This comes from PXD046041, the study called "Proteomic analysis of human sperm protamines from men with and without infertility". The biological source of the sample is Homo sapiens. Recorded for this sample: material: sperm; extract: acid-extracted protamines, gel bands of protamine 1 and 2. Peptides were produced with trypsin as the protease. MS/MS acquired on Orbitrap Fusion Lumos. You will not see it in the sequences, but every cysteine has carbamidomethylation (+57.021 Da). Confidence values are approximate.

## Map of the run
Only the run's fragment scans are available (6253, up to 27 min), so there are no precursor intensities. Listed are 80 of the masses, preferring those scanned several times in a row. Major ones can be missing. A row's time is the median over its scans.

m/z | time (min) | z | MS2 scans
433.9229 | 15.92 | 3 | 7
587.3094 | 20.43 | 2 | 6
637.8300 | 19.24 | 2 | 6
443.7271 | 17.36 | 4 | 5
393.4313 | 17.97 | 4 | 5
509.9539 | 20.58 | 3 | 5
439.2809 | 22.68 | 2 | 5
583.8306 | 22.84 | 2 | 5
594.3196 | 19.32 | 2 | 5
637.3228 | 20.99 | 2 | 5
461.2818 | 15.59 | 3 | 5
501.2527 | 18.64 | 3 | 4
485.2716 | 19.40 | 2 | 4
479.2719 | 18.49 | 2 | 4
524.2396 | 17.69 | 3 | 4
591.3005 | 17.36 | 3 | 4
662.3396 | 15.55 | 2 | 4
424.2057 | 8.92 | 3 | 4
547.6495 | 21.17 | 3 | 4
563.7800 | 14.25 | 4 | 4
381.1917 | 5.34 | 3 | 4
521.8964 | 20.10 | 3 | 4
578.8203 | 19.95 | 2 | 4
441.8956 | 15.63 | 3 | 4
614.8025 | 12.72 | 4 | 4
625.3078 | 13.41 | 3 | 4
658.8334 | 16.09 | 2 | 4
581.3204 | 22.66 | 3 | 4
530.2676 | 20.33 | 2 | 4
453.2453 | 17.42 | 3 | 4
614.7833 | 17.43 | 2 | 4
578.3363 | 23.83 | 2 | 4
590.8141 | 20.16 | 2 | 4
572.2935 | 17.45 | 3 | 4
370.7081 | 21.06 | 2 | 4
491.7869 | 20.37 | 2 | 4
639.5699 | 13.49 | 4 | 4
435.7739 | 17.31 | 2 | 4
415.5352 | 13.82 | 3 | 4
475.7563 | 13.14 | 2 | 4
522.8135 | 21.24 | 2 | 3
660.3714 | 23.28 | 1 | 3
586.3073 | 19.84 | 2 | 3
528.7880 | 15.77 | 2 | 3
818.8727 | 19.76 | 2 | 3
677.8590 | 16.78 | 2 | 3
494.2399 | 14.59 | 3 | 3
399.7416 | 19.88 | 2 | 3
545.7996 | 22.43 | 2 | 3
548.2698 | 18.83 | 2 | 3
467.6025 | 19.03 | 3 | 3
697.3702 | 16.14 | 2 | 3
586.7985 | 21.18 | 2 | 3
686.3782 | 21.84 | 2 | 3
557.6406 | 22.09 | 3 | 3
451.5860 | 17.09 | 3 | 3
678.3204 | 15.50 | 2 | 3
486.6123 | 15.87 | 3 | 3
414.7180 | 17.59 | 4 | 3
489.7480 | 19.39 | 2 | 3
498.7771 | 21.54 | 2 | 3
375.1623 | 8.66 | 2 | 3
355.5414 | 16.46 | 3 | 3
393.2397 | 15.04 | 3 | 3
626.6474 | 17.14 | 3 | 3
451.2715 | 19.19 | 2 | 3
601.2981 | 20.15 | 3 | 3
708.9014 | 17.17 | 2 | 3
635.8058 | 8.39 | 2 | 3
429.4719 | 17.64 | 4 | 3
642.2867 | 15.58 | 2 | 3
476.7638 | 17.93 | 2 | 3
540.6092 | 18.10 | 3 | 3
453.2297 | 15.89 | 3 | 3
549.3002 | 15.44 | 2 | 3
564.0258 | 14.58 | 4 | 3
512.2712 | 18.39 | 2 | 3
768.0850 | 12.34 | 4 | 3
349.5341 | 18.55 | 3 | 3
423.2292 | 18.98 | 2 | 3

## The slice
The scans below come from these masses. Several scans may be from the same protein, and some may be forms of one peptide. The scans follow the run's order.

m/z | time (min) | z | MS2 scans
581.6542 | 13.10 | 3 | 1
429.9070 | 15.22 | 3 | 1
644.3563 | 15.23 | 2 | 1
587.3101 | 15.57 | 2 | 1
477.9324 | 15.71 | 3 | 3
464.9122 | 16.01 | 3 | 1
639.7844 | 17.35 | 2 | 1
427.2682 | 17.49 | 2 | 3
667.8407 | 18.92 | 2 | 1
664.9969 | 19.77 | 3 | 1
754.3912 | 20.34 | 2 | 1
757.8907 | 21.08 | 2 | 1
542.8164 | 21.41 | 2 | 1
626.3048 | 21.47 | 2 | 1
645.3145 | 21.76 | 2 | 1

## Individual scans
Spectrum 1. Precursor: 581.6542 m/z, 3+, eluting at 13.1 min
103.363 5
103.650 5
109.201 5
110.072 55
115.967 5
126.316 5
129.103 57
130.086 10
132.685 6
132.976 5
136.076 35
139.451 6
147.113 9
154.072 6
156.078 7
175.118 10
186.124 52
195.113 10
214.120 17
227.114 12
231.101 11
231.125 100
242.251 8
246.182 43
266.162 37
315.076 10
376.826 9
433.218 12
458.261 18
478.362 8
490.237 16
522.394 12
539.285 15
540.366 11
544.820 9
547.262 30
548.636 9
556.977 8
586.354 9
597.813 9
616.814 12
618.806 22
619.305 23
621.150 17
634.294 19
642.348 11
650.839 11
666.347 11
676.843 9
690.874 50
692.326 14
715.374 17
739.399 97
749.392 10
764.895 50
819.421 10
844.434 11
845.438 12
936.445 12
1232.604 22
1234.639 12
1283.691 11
Top candidate: KHPPPAASLEEKPDVK
Confidence in the match: 99%
Assignments: 739.399 [y14²⁺]; 129.103 [y1-H2O]; 110.072 [immonium H]; 690.874 [y13²⁺]; 246.182 [y2]; 266.162 [b2]; 458.261 [y4]; 1283.691 [y12]; 642.348 [y12²⁺]; 844.434 [y7]; 130.086 [y1-NH3]; 749.392 [b14²⁺]; 147.113 [y1]; 586.354 [y5]

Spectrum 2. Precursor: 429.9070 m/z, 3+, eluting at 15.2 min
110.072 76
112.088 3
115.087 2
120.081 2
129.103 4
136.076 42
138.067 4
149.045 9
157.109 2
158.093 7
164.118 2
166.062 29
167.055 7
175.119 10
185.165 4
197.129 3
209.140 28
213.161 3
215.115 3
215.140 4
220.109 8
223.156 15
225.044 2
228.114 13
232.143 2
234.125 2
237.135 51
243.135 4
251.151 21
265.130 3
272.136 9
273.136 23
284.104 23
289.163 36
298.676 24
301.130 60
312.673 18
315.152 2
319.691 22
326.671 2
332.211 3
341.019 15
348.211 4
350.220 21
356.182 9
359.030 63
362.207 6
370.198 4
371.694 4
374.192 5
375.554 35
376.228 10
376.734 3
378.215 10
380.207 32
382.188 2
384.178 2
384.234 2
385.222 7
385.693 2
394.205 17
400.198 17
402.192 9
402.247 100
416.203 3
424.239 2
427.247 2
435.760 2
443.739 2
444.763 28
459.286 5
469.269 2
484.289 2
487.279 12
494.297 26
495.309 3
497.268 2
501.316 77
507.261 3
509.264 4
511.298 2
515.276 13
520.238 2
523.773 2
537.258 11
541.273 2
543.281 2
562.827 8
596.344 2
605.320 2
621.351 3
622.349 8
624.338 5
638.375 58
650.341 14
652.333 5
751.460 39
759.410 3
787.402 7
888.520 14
Top candidate: YHVHLHVLGGR
Confidence in the match: 99%
Assignments: 402.247 [y4]; 501.316 [y5]; 110.072 [immonium H]; 301.130 [b2]; 638.375 [y6]; 237.135 [int. HV]; 136.076 [immonium Y]; 751.460 [y7]; 289.163 [y3]; 375.554 [y10³⁺]; 209.140 [int. HV-CO]; 444.763 [y8²⁺]; 494.297 [y9²⁺]; 273.136 [a2]; 319.691 [y6²⁺]; 251.151 [int. HL]; 350.220 [int. VHL]; 394.205 [b6²⁺]; 400.198 [b3]; 223.156 [int. HL-CO]; 650.341 [b5]; 888.520 [y8]; 487.279 [int. HVHL]; 537.258 [b4]; 175.119 [y1]; 272.136 [y3-NH3]; 562.827 [y10²⁺]; 622.349 [a5]; 787.402 [b6]; 158.093 [y1-NH3]; 385.222 [y4-NH3]; 374.192 [int. HVH]; 185.165 [int. VL-CO]; 509.264 [a4]; 112.088 [immonium R-NH3]; 759.410 [a6]; 621.351 [y6-NH3]; 215.115 [y2-NH3]; 213.161 [int. VL]; 232.143 [y2]; 443.739 [b7²⁺]; 484.289 [y5-NH3]; 382.188 [b3-H2O]; 157.109 [y1-H2O]; 384.234 [y4-H2O]

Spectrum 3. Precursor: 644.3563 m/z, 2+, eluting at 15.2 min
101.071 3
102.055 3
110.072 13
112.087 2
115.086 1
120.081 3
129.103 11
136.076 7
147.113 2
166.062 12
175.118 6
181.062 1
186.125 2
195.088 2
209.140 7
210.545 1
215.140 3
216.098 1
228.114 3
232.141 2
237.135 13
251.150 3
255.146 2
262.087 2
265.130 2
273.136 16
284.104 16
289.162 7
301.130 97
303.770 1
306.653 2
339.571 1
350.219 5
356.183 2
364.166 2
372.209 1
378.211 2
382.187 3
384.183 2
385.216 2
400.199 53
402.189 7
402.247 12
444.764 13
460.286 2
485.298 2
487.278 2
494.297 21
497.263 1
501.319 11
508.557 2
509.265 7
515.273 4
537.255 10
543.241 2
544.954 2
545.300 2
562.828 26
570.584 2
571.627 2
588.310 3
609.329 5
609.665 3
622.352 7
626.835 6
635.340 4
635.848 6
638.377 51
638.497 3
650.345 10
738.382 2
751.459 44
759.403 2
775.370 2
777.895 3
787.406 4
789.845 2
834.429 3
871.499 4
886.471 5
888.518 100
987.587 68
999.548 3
The same neutral mass as scan 2, at another charge and at about the same time. Recurring here: scan 2's y4, y5, y6, y7, y8, y8²⁺, y9²⁺ and y10²⁺.
Top candidate: YHVHLHVLGGR
Confidence in the match: 99%
Assignments: 888.518 [y8]; 301.130 [b2]; 987.587 [y9]; 400.199 [b3]; 638.377 [y6]; 751.459 [y7]; 562.828 [y10²⁺]; 494.297 [y9²⁺]; 273.136 [a2]; 444.764 [y8²⁺]; 110.072 [immonium H]; 237.135 [int. HV]; 402.247 [y4]; 501.319 [y5]; 650.345 [b5]; 537.255 [b4]; 289.162 [y3]; 209.140 [int. HV-CO]; 136.076 [immonium Y]; 509.265 [a4]; 635.848 [precursor-NH3²⁺]; 175.118 [y1]; 350.219 [int. VHL]; 886.471 [b7]; 787.406 [b6]; 871.499 [y8-NH3]; 251.150 [int. HL]; 382.187 [b3-H2O]; 999.548 [b8]; 487.278 [int. HVHL]; 759.403 [a6]; 232.141 [y2]; 385.216 [y4-NH3]; 112.087 [immonium R-NH3]; 372.209 [a3]

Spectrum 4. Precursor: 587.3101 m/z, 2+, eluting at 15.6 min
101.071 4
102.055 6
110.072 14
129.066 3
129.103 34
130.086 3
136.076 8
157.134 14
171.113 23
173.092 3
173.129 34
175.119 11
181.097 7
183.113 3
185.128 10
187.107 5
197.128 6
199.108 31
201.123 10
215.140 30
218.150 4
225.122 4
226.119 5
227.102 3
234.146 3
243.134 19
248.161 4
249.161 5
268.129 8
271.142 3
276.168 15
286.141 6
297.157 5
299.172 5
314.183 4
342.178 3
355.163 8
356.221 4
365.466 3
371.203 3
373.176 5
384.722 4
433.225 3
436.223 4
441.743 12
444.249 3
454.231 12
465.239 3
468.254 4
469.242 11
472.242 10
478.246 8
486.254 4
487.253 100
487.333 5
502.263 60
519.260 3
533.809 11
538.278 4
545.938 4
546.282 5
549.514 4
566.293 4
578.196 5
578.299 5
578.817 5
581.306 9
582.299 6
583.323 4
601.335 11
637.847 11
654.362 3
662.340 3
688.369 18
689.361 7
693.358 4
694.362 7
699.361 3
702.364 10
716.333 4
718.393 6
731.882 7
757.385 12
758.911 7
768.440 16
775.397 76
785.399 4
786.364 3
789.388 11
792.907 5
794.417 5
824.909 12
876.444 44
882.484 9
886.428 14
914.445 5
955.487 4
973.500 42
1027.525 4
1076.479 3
Top candidate: SLPTSSVPETR
Confidence in the match: 99%
Assignments: 487.253 [y9²⁺]; 775.397 [y7]; 502.263 [y4]; 876.444 [y8]; 973.500 [y9]; 173.129 [a2]; 199.108 [int. PT]; 171.113 [int. PT-CO]; 688.369 [y6]; 276.168 [y2]; 757.385 [y7-H2O]; 601.335 [y5]; 175.119 [y1]; 472.242 [int. PTSSV]; 201.123 [b2]; 478.246 [y9-H2O²⁺]; 268.129 [int. PTS-H2O]; 181.097 [int. PT-H2O]; 197.128 [int. VP]; 286.141 [int. PTS]; 102.055 [immonium E]; 578.299 [precursor-H2O²⁺]; 373.176 [int. PTSS]; 187.107 [int. SV]; 955.487 [y9-H2O]; 468.254 [b5-H2O]; 486.254 [b5]; 583.323 [y5-H2O]; 227.102 [int. PE]; 183.113 [b2-H2O]

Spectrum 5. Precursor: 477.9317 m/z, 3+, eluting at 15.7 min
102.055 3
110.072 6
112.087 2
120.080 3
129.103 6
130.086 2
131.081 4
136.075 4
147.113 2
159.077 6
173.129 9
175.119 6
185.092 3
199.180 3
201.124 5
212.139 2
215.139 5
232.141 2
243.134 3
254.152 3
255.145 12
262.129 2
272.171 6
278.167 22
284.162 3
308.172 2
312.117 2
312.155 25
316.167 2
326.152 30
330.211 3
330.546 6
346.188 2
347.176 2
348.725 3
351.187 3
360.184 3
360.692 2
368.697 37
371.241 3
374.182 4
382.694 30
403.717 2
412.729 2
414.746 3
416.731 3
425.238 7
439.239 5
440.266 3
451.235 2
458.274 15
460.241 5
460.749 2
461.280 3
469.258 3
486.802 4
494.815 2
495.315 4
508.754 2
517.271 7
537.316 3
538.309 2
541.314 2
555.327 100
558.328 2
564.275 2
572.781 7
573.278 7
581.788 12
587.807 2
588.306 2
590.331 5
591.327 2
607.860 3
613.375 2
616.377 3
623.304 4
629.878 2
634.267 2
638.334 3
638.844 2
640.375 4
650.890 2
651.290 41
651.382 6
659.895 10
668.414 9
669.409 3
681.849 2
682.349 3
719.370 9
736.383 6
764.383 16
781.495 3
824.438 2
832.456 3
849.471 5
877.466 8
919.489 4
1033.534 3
Top candidate: ANDRGHLLPSVPR
Confidence in the match: 99%
Assignments: 555.327 [y5]; 382.694 [b7²⁺]; 326.152 [b6²⁺]; 278.167 [y5²⁺]; 764.383 [b7]; 458.274 [y4]; 255.145 [y2-NH3]; 668.414 [y6]; 877.466 [b8]; 736.383 [a7]; 272.171 [y2]; 651.382 [y6-NH3]; 110.072 [immonium H]; 175.119 [y1]; 439.239 [b8²⁺]; 849.471 [a8]; 374.182 [b7-NH3²⁺]; 781.495 [y7]; 371.241 [y3]; 440.266 [y4-H2O]; 351.187 [int. RGH]; 537.316 [y5-H2O]; 284.162 [int. PSV]; 185.092 [int. PS]; 112.087 [immonium R-NH3]; 308.172 [int. GHL]; 634.267 [b6-NH3]

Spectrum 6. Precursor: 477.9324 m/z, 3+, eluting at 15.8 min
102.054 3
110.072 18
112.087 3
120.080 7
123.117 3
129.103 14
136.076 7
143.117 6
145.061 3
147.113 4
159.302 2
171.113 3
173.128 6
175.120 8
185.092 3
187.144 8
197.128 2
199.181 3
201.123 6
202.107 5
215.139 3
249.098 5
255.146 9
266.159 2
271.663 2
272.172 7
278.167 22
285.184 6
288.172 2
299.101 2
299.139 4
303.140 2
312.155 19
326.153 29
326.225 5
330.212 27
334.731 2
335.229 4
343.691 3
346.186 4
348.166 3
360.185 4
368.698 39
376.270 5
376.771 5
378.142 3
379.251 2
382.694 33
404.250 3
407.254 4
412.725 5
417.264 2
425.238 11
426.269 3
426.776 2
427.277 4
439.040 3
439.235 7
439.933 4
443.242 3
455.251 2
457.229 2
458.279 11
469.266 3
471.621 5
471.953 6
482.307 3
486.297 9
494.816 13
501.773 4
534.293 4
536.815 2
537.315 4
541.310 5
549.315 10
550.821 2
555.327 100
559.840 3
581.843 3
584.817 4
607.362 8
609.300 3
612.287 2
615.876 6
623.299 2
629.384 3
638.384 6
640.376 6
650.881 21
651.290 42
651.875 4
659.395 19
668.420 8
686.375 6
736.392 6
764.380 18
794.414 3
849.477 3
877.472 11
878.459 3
The same precursor as scan 5 and at about the same time. Shared peaks include scan 5's b8, b8²⁺, y1, y2, y4, y5, y5²⁺ and y6.
Top candidate: ANDRGHLLPSVPR
Confidence in the match: 99%
Assignments: 555.327 [y5]; 651.290 [b6]; 382.694 [b7²⁺]; 326.153 [b6²⁺]; 278.167 [y5²⁺]; 110.072 [immonium H]; 764.380 [b7]; 877.472 [b8]; 458.279 [y4]; 255.146 [y2-NH3]; 175.120 [y1]; 668.420 [y6]; 439.235 [b8²⁺]; 272.172 [y2]; 736.392 [a7]; 537.315 [y5-H2O]; 849.477 [a8]; 112.087 [immonium R-NH3]; 185.092 [int. PS]; 623.299 [a6]; 197.128 [int. VP]

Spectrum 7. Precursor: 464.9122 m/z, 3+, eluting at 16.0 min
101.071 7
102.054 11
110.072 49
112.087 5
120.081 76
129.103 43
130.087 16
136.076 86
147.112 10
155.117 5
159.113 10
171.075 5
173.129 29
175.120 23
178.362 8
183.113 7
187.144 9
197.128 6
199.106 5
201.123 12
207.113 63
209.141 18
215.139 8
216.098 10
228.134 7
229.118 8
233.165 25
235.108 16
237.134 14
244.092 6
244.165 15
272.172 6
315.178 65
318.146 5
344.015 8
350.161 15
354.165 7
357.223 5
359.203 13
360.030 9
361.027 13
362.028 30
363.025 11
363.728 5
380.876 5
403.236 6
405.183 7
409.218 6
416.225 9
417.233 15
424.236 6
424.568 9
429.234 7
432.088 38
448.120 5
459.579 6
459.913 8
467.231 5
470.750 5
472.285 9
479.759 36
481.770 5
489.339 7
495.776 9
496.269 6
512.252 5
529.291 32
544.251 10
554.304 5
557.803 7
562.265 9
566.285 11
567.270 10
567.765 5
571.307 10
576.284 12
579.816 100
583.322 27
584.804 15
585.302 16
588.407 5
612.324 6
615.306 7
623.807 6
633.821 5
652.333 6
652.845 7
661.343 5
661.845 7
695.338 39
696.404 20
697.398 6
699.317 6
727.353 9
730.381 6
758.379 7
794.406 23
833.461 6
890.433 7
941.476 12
Top candidate: AYTVTLDGRGPSR
Confidence in the match: 99%
Assignments: 579.816 [y11²⁺]; 136.076 [immonium Y]; 315.178 [y6²⁺]; 207.113 [a2]; 479.759 [y9²⁺]; 529.291 [y10²⁺]; 175.120 [y1]; 235.108 [b2]; 359.203 [y3]; 941.476 [y9-NH3]; 571.307 [y11-NH3²⁺]; 416.225 [y4]; 727.353 [y7-NH3]; 429.234 [y8²⁺]; 661.845 [y12²⁺ M+1]; 612.324 [y6-NH3]; 318.146 [b3-H2O]; 661.343 [y12²⁺]; 470.750 [y9-H2O²⁺]; 112.087 [immonium R-NH3]

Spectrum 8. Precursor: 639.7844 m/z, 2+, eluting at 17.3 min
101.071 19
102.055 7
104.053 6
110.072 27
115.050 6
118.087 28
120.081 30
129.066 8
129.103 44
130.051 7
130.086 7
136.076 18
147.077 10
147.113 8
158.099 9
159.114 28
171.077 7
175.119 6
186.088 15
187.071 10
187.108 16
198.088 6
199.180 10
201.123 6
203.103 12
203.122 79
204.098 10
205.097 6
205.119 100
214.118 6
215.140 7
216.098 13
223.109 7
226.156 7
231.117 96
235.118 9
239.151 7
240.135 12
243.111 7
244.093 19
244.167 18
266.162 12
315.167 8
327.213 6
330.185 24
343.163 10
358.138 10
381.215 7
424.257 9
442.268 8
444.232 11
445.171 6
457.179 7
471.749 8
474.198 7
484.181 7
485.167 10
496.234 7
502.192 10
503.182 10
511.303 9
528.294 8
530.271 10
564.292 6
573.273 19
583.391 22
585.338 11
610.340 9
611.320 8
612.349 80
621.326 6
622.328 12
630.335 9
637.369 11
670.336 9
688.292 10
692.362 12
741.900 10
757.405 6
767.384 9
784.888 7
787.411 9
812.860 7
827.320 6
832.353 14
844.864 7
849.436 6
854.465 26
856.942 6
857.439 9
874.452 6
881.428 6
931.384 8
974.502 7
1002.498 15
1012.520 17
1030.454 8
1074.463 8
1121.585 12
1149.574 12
Top candidate: MVVNEGSDGGQSV
Confidence in the match: 99%
Assignments: 205.119 [y2]; 231.117 [b2]; 203.122 [a2]; 118.087 [y1]; 330.185 [b3]; 573.273 [b5]; 101.071 [immonium Q]; 187.108 [y2-H2O]; 832.353 [b8]; 444.232 [b4]; 343.163 [int. VNE]; 358.138 [int. DGGQ]; 688.292 [y8-H2O]; 315.167 [y3-H2O]; 1030.454 [y11-H2O]; 931.384 [y10-H2O]; 1074.463 [b11]; 243.111 [int. GGQ]; 102.055 [immonium E]; 104.053 [immonium M]

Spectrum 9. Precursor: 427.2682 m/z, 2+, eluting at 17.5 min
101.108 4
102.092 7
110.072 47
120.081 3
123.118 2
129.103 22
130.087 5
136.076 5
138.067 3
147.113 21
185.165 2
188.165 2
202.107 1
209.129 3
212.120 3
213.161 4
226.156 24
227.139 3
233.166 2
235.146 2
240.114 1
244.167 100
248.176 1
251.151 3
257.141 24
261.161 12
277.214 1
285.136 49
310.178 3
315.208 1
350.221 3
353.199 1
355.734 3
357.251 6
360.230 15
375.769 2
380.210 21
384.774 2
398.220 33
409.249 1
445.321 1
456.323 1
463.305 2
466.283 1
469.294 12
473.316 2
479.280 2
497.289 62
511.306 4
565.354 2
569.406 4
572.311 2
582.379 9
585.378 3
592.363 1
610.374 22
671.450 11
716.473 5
Top candidate: HFLVIPK
Confidence in the match: 99%
Assignments: 244.167 [y2]; 497.289 [b4]; 285.136 [b2]; 110.072 [immonium H]; 398.220 [b3]; 257.141 [a2]; 226.156 [y2-H2O]; 129.103 [y1-H2O]; 610.374 [b5]; 147.113 [y1]; 380.210 [b3-H2O]; 360.230 [int. FLV]; 469.294 [a4]; 261.161 [int. FL]; 582.379 [a5]; 357.251 [y3]; 716.473 [y6]; 130.087 [y1-NH3]; 569.406 [y5]; 101.108 [immonium K]; 213.161 [int. LV]; 120.081 [immonium F]; 227.139 [y2-NH3]; 233.166 [int. FL-CO]; 185.165 [int. LV-CO]; 479.280 [b4-H2O]; 473.316 [int. FLVI]; 456.323 [y4]; 592.363 [b5-H2O]

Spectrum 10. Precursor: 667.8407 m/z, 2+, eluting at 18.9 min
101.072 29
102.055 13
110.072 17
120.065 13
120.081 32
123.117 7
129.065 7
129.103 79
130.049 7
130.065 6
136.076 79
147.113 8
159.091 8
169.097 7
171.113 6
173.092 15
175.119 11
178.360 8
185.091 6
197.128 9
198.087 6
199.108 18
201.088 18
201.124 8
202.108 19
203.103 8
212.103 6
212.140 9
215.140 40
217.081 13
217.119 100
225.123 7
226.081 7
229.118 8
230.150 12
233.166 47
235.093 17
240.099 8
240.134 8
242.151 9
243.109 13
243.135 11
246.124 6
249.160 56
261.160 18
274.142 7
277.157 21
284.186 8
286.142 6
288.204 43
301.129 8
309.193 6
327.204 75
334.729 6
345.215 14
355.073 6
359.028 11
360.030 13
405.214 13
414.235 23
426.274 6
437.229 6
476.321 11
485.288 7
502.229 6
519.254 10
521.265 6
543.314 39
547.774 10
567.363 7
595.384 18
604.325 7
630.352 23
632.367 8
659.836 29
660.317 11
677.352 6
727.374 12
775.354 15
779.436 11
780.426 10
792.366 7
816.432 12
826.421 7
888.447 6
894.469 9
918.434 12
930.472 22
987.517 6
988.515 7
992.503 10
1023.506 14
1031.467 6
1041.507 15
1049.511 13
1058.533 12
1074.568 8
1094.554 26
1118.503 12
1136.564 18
Top candidate: YLQNWSPTKPT
Confidence in the match: 99%
Assignments: 217.119 [y2]; 136.076 [immonium Y]; 327.204 [y3-H2O]; 249.160 [a2]; 543.314 [y5]; 101.072 [immonium Q]; 630.352 [y6]; 414.235 [int. SPTK]; 930.472 [y8]; 277.157 [b2]; 199.108 [y2-H2O]; 775.354 [b6-NH3]; 1041.507 [y9-NH3]; 345.215 [y3]; 405.214 [b3]; 120.065 [y1]; 102.055 [y1-H2O]; 1058.533 [y9]; 816.432 [y7]; 519.254 [b4]; 159.091 [immonium W]; 792.366 [b6]; 502.229 [b4-NH3]; 286.142 [int. SPT]

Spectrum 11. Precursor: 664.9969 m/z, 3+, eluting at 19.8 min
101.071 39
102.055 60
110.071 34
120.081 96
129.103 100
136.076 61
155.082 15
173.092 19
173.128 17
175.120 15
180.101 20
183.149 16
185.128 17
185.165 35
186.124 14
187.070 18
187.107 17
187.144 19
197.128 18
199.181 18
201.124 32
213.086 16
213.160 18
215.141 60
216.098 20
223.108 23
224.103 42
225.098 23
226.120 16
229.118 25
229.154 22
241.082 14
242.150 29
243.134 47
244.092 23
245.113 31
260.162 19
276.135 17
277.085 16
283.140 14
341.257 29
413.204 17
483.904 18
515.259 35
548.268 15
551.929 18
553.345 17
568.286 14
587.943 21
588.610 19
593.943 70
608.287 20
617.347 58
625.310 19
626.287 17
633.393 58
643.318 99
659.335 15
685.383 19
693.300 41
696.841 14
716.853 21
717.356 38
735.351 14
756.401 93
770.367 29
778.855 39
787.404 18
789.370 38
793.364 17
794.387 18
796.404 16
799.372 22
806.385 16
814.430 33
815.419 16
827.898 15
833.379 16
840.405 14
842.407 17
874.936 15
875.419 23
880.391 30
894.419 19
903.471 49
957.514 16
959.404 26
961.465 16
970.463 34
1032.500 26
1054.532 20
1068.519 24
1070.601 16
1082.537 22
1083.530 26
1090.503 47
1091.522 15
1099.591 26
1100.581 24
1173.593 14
Top candidate: KLVSQEEM[Oxidation]EFIQRGGPE
Confidence in the match: 99%
Assignments: 643.318 [y6]; 120.081 [immonium F]; 756.401 [y7]; 102.055 [immonium E]; 903.471 [y8]; 1090.503 [b9]; 101.071 [immonium Q]; 515.259 [y5]; 814.430 [b7]; 245.113 [y2]; 341.257 [b3]; 1032.500 [y9]; 625.310 [y6-H2O]; 685.383 [b6]; 626.287 [y6-NH3]; 961.465 [b8]; 874.936 [b15²⁺]

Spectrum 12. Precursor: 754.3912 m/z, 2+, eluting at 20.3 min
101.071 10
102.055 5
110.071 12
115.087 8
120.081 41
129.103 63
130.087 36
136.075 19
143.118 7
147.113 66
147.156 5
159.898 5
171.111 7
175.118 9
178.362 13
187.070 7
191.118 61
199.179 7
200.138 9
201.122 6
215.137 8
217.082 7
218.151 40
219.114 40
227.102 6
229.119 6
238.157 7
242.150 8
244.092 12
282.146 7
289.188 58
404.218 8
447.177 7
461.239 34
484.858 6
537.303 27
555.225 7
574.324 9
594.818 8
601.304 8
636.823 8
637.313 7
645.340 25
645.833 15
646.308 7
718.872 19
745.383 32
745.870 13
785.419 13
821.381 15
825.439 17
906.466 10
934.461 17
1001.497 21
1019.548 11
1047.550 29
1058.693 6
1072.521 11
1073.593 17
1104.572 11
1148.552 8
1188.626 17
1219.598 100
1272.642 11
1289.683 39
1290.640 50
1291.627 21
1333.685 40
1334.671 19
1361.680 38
Top candidate: AFTDTERLIGDAAK
Confidence in the match: 99%
Assignments: 1219.598 [b11]; 147.113 [y1]; 129.103 [y1-H2O]; 191.118 [a2]; 289.188 [y3]; 1290.640 [b12]; 120.081 [immonium F]; 1333.685 [a13]; 218.151 [y2]; 219.114 [b2]; 1289.683 [y12]; 1361.680 [b13]; 130.087 [y1-NH3]; 461.239 [y5]; 745.383 [precursor-H2O²⁺]; 1047.550 [b9]; 537.303 [y10²⁺]; 645.340 [y12²⁺]; 718.872 [y13²⁺]; 934.461 [b8]; 1188.626 [y11]; 1073.593 [y10]; 821.381 [b7]; 244.092 [int. GDA]; 1104.572 [b10]; 906.466 [a8]; 574.324 [y6]; 200.138 [y2-H2O]; 594.818 [y11²⁺]; 601.304 [b11-H2O²⁺]; 636.823 [b12-H2O²⁺]; 404.218 [y4]; 637.313 [b12-NH3²⁺]; 447.177 [int. TDTE]; 187.070 [int. DA]; 171.111 [int. IG]; 143.118 [int. IG-CO]; 217.082 [int. TD]; 201.122 [y2-NH3]; 102.055 [immonium E]

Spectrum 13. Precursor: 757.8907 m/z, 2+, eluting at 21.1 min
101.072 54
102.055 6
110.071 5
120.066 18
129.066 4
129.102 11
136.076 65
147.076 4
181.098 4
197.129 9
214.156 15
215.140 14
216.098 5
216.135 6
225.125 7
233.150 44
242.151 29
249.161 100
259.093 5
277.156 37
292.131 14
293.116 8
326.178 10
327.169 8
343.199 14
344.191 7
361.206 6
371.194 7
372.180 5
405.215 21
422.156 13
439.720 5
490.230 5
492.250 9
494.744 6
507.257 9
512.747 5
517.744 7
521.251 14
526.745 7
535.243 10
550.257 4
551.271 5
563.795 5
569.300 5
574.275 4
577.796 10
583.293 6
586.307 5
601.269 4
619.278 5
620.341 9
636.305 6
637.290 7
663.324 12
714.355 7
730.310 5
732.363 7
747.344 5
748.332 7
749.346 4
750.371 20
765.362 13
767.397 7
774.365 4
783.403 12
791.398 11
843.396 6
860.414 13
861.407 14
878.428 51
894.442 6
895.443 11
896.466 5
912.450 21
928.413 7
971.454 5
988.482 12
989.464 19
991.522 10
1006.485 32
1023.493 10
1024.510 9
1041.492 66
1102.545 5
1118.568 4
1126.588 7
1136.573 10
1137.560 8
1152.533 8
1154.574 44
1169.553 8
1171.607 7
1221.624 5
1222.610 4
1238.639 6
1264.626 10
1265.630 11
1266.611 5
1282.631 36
Top candidate: unassigned

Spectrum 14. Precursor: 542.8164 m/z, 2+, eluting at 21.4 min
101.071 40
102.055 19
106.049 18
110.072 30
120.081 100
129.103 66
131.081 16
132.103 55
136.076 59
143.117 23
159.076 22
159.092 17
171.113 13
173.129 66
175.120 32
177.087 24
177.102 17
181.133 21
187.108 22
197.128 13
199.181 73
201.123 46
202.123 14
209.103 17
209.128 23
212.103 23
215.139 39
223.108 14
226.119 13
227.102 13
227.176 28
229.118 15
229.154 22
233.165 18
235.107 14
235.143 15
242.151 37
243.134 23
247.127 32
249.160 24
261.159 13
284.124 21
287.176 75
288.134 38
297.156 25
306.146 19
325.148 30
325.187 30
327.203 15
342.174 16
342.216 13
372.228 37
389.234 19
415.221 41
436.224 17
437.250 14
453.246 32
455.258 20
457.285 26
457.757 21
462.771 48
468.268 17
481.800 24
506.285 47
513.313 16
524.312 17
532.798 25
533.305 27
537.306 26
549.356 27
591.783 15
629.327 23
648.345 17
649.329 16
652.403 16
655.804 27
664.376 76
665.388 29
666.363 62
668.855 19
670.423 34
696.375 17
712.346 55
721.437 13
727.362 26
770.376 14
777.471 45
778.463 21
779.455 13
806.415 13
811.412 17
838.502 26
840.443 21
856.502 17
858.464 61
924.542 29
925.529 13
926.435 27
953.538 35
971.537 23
Top candidate: ILDKSLPADI
Confidence in the match: 98%
Assignments: 199.181 [a2]; 858.464 [y8]; 132.103 [y1]; 415.221 [y4]; 953.538 [b9]; 670.423 [b6]; 247.127 [y2]; 227.176 [b2]; 838.502 [b8]; 971.537 [y9]; 840.443 [y8-H2O]; 468.268 [b9-H2O²⁺]; 652.403 [b6-H2O]; 229.118 [y2-H2O]; 327.203 [b6-NH3²⁺]

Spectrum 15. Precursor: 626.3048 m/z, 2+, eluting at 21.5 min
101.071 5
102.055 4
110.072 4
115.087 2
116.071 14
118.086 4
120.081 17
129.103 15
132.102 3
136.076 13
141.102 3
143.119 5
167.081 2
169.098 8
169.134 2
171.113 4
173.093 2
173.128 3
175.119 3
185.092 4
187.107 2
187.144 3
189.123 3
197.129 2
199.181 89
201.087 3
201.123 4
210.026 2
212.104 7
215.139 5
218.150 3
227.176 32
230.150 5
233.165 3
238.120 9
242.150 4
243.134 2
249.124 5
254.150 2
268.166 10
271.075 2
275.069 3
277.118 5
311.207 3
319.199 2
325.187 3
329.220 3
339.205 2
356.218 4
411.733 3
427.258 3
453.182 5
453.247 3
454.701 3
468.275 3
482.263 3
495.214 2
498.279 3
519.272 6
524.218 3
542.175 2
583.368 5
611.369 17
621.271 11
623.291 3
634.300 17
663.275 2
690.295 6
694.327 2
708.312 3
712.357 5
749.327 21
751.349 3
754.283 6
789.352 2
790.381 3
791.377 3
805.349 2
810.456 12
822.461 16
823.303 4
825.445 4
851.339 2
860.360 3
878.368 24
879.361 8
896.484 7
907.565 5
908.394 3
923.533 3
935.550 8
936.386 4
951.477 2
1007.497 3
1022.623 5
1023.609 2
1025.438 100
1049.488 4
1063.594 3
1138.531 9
Top candidate: IIFEDDRCLA
Confidence in the match: 99%
Assignments: 1025.438 [y8]; 199.181 [a2]; 227.176 [b2]; 878.368 [y7]; 749.327 [y6]; 120.081 [immonium F]; 634.300 [y5]; 1138.531 [y9]; 519.272 [y4]; 249.124 [int. FE-CO]; 277.118 [int. FE]; 102.055 [immonium E]; 860.360 [y7-H2O]

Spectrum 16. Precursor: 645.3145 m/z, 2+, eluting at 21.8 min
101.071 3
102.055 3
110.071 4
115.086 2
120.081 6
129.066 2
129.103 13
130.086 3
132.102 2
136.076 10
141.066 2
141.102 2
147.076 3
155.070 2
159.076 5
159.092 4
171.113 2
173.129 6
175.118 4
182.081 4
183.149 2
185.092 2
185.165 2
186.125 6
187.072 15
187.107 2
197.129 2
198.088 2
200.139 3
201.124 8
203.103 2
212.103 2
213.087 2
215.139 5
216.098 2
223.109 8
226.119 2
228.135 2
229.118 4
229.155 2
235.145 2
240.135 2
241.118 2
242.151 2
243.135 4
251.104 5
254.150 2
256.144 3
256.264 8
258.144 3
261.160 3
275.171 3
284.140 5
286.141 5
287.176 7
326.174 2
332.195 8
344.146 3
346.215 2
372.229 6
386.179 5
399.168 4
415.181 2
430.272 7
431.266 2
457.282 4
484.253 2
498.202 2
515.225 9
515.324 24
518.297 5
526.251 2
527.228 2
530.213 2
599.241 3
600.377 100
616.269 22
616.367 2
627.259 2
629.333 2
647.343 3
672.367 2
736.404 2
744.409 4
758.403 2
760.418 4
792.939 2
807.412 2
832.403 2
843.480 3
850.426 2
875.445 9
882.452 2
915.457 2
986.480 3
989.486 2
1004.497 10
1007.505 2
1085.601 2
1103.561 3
Top candidate: DAVEDLESVGKGA
Confidence in the match: 99%
Assignments: 187.072 [b2]; 1004.497 [y10]; 875.445 [y9]; 332.195 [y4]; 518.297 [y6]; 286.141 [b3]; 159.076 [a2]; 760.418 [y8]; 647.343 [y7]; 258.144 [a3]; 1103.561 [y11]; 986.480 [y10-H2O]; 275.171 [y3]; 147.076 [y2]; 102.055 [immonium E]; 431.266 [y5]; 629.333 [y7-H2O]; 530.213 [b5]; 129.066 [y2-H2O]; 415.181 [b4]

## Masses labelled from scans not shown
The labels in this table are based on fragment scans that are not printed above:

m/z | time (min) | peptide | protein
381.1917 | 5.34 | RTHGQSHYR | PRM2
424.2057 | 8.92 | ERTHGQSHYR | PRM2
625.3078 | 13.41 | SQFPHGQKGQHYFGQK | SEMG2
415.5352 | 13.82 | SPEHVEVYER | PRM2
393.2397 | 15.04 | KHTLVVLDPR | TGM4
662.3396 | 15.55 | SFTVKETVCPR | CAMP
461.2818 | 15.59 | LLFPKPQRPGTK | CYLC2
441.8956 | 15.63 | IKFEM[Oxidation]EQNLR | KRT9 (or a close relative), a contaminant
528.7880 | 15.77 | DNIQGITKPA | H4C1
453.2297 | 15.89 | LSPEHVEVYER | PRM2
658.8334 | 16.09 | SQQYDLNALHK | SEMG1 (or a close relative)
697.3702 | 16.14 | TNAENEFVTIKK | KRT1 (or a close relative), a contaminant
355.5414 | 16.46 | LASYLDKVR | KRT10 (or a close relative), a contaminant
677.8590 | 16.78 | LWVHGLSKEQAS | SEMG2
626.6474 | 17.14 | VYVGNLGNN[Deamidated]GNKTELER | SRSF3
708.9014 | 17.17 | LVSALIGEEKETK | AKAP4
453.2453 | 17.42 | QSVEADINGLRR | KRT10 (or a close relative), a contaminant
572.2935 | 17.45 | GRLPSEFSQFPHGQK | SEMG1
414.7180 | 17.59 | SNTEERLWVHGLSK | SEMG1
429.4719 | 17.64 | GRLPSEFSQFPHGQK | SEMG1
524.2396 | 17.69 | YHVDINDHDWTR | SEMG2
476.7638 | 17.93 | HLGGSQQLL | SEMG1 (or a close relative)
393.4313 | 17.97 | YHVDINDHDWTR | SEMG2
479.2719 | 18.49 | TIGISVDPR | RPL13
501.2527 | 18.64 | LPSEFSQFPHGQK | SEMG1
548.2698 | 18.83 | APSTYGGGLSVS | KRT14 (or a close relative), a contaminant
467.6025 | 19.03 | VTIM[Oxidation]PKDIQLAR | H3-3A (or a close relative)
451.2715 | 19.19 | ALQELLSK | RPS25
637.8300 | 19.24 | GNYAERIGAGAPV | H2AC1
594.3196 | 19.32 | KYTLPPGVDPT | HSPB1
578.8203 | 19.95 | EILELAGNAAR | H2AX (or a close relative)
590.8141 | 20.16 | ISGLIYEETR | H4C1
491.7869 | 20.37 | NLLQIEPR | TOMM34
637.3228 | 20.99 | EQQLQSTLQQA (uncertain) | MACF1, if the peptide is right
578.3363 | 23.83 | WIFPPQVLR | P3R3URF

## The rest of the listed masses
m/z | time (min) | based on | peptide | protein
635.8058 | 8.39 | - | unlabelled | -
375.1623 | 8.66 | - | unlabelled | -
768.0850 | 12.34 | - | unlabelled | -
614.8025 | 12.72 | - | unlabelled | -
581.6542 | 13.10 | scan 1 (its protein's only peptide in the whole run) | KHPPPAASLEEKPDVK | SPATA33 (rests on one peptide)
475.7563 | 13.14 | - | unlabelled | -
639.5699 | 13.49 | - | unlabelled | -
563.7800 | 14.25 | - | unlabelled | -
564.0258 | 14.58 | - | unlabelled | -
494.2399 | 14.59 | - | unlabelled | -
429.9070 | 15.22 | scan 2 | YHVHLHVLGGR | HINT1
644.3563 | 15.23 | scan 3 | YHVHLHVLGGR | HINT1
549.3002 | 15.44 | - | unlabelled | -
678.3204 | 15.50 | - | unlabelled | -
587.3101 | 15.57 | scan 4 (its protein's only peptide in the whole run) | SLPTSSVPETR | MZT2A (or a close relative) (rests on one peptide)
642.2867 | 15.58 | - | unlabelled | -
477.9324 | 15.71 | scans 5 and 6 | ANDRGHLLPSVPR | CFAP126
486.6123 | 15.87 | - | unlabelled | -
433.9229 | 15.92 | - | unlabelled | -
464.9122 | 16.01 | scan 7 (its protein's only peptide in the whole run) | AYTVTLDGRGPSR | BLVRB (rests on one peptide)
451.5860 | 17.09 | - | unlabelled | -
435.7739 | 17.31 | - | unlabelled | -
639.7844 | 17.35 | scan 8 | MVVNEGSDGGQSV | HINT1
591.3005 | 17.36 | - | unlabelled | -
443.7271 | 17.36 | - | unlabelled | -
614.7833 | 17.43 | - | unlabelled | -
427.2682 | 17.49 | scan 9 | HFLVIPK | HINT1 (or a close relative)
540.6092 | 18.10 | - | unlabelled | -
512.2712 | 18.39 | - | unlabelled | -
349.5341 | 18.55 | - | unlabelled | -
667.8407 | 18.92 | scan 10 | YLQNWSPTKPT | CFAP126
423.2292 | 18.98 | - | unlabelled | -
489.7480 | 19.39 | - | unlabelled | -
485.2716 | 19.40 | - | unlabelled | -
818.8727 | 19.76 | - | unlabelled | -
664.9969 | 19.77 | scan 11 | KLVSQEEM[Oxidation]EFIQRGGPE | KGD4
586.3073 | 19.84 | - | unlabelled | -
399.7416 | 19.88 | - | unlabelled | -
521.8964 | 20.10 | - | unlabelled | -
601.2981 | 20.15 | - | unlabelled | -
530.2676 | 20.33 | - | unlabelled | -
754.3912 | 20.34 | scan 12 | AFTDTERLIGDAAK | HSPA2 (or a close relative)
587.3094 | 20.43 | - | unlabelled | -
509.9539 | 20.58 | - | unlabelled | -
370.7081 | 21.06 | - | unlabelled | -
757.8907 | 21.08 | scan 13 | unlabelled | -
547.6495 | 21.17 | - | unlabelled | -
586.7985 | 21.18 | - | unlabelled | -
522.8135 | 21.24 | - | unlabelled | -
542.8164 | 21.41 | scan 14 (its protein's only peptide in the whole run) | ILDKSLPADI | HINT2 (rests on one peptide)
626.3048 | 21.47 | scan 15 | IIFEDDRCLA | HINT1
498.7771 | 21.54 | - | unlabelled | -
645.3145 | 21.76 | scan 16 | DAVEDLESVGKGA | DCD, a contaminant
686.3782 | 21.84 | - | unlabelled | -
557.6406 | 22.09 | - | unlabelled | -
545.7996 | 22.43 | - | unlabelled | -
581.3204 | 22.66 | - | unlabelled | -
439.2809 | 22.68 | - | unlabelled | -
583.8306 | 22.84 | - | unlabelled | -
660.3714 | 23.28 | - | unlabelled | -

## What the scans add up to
- Scans 2, 3, 8, 9 and 15: 4 peptides of Adenosine 5'-monophosphoramidase HINT1 (HINT1, P49773). These scans cover residues 31-40, 51-57 and 96-119 of its 126 residues. 1 of the peptides could also come from a close relative.
- Scans 5, 6 and 10: 2 peptides of Protein Flattop (CFAP126, Q5VTH2). These scans cover residues 18-28 and 43-55 of its 177 residues.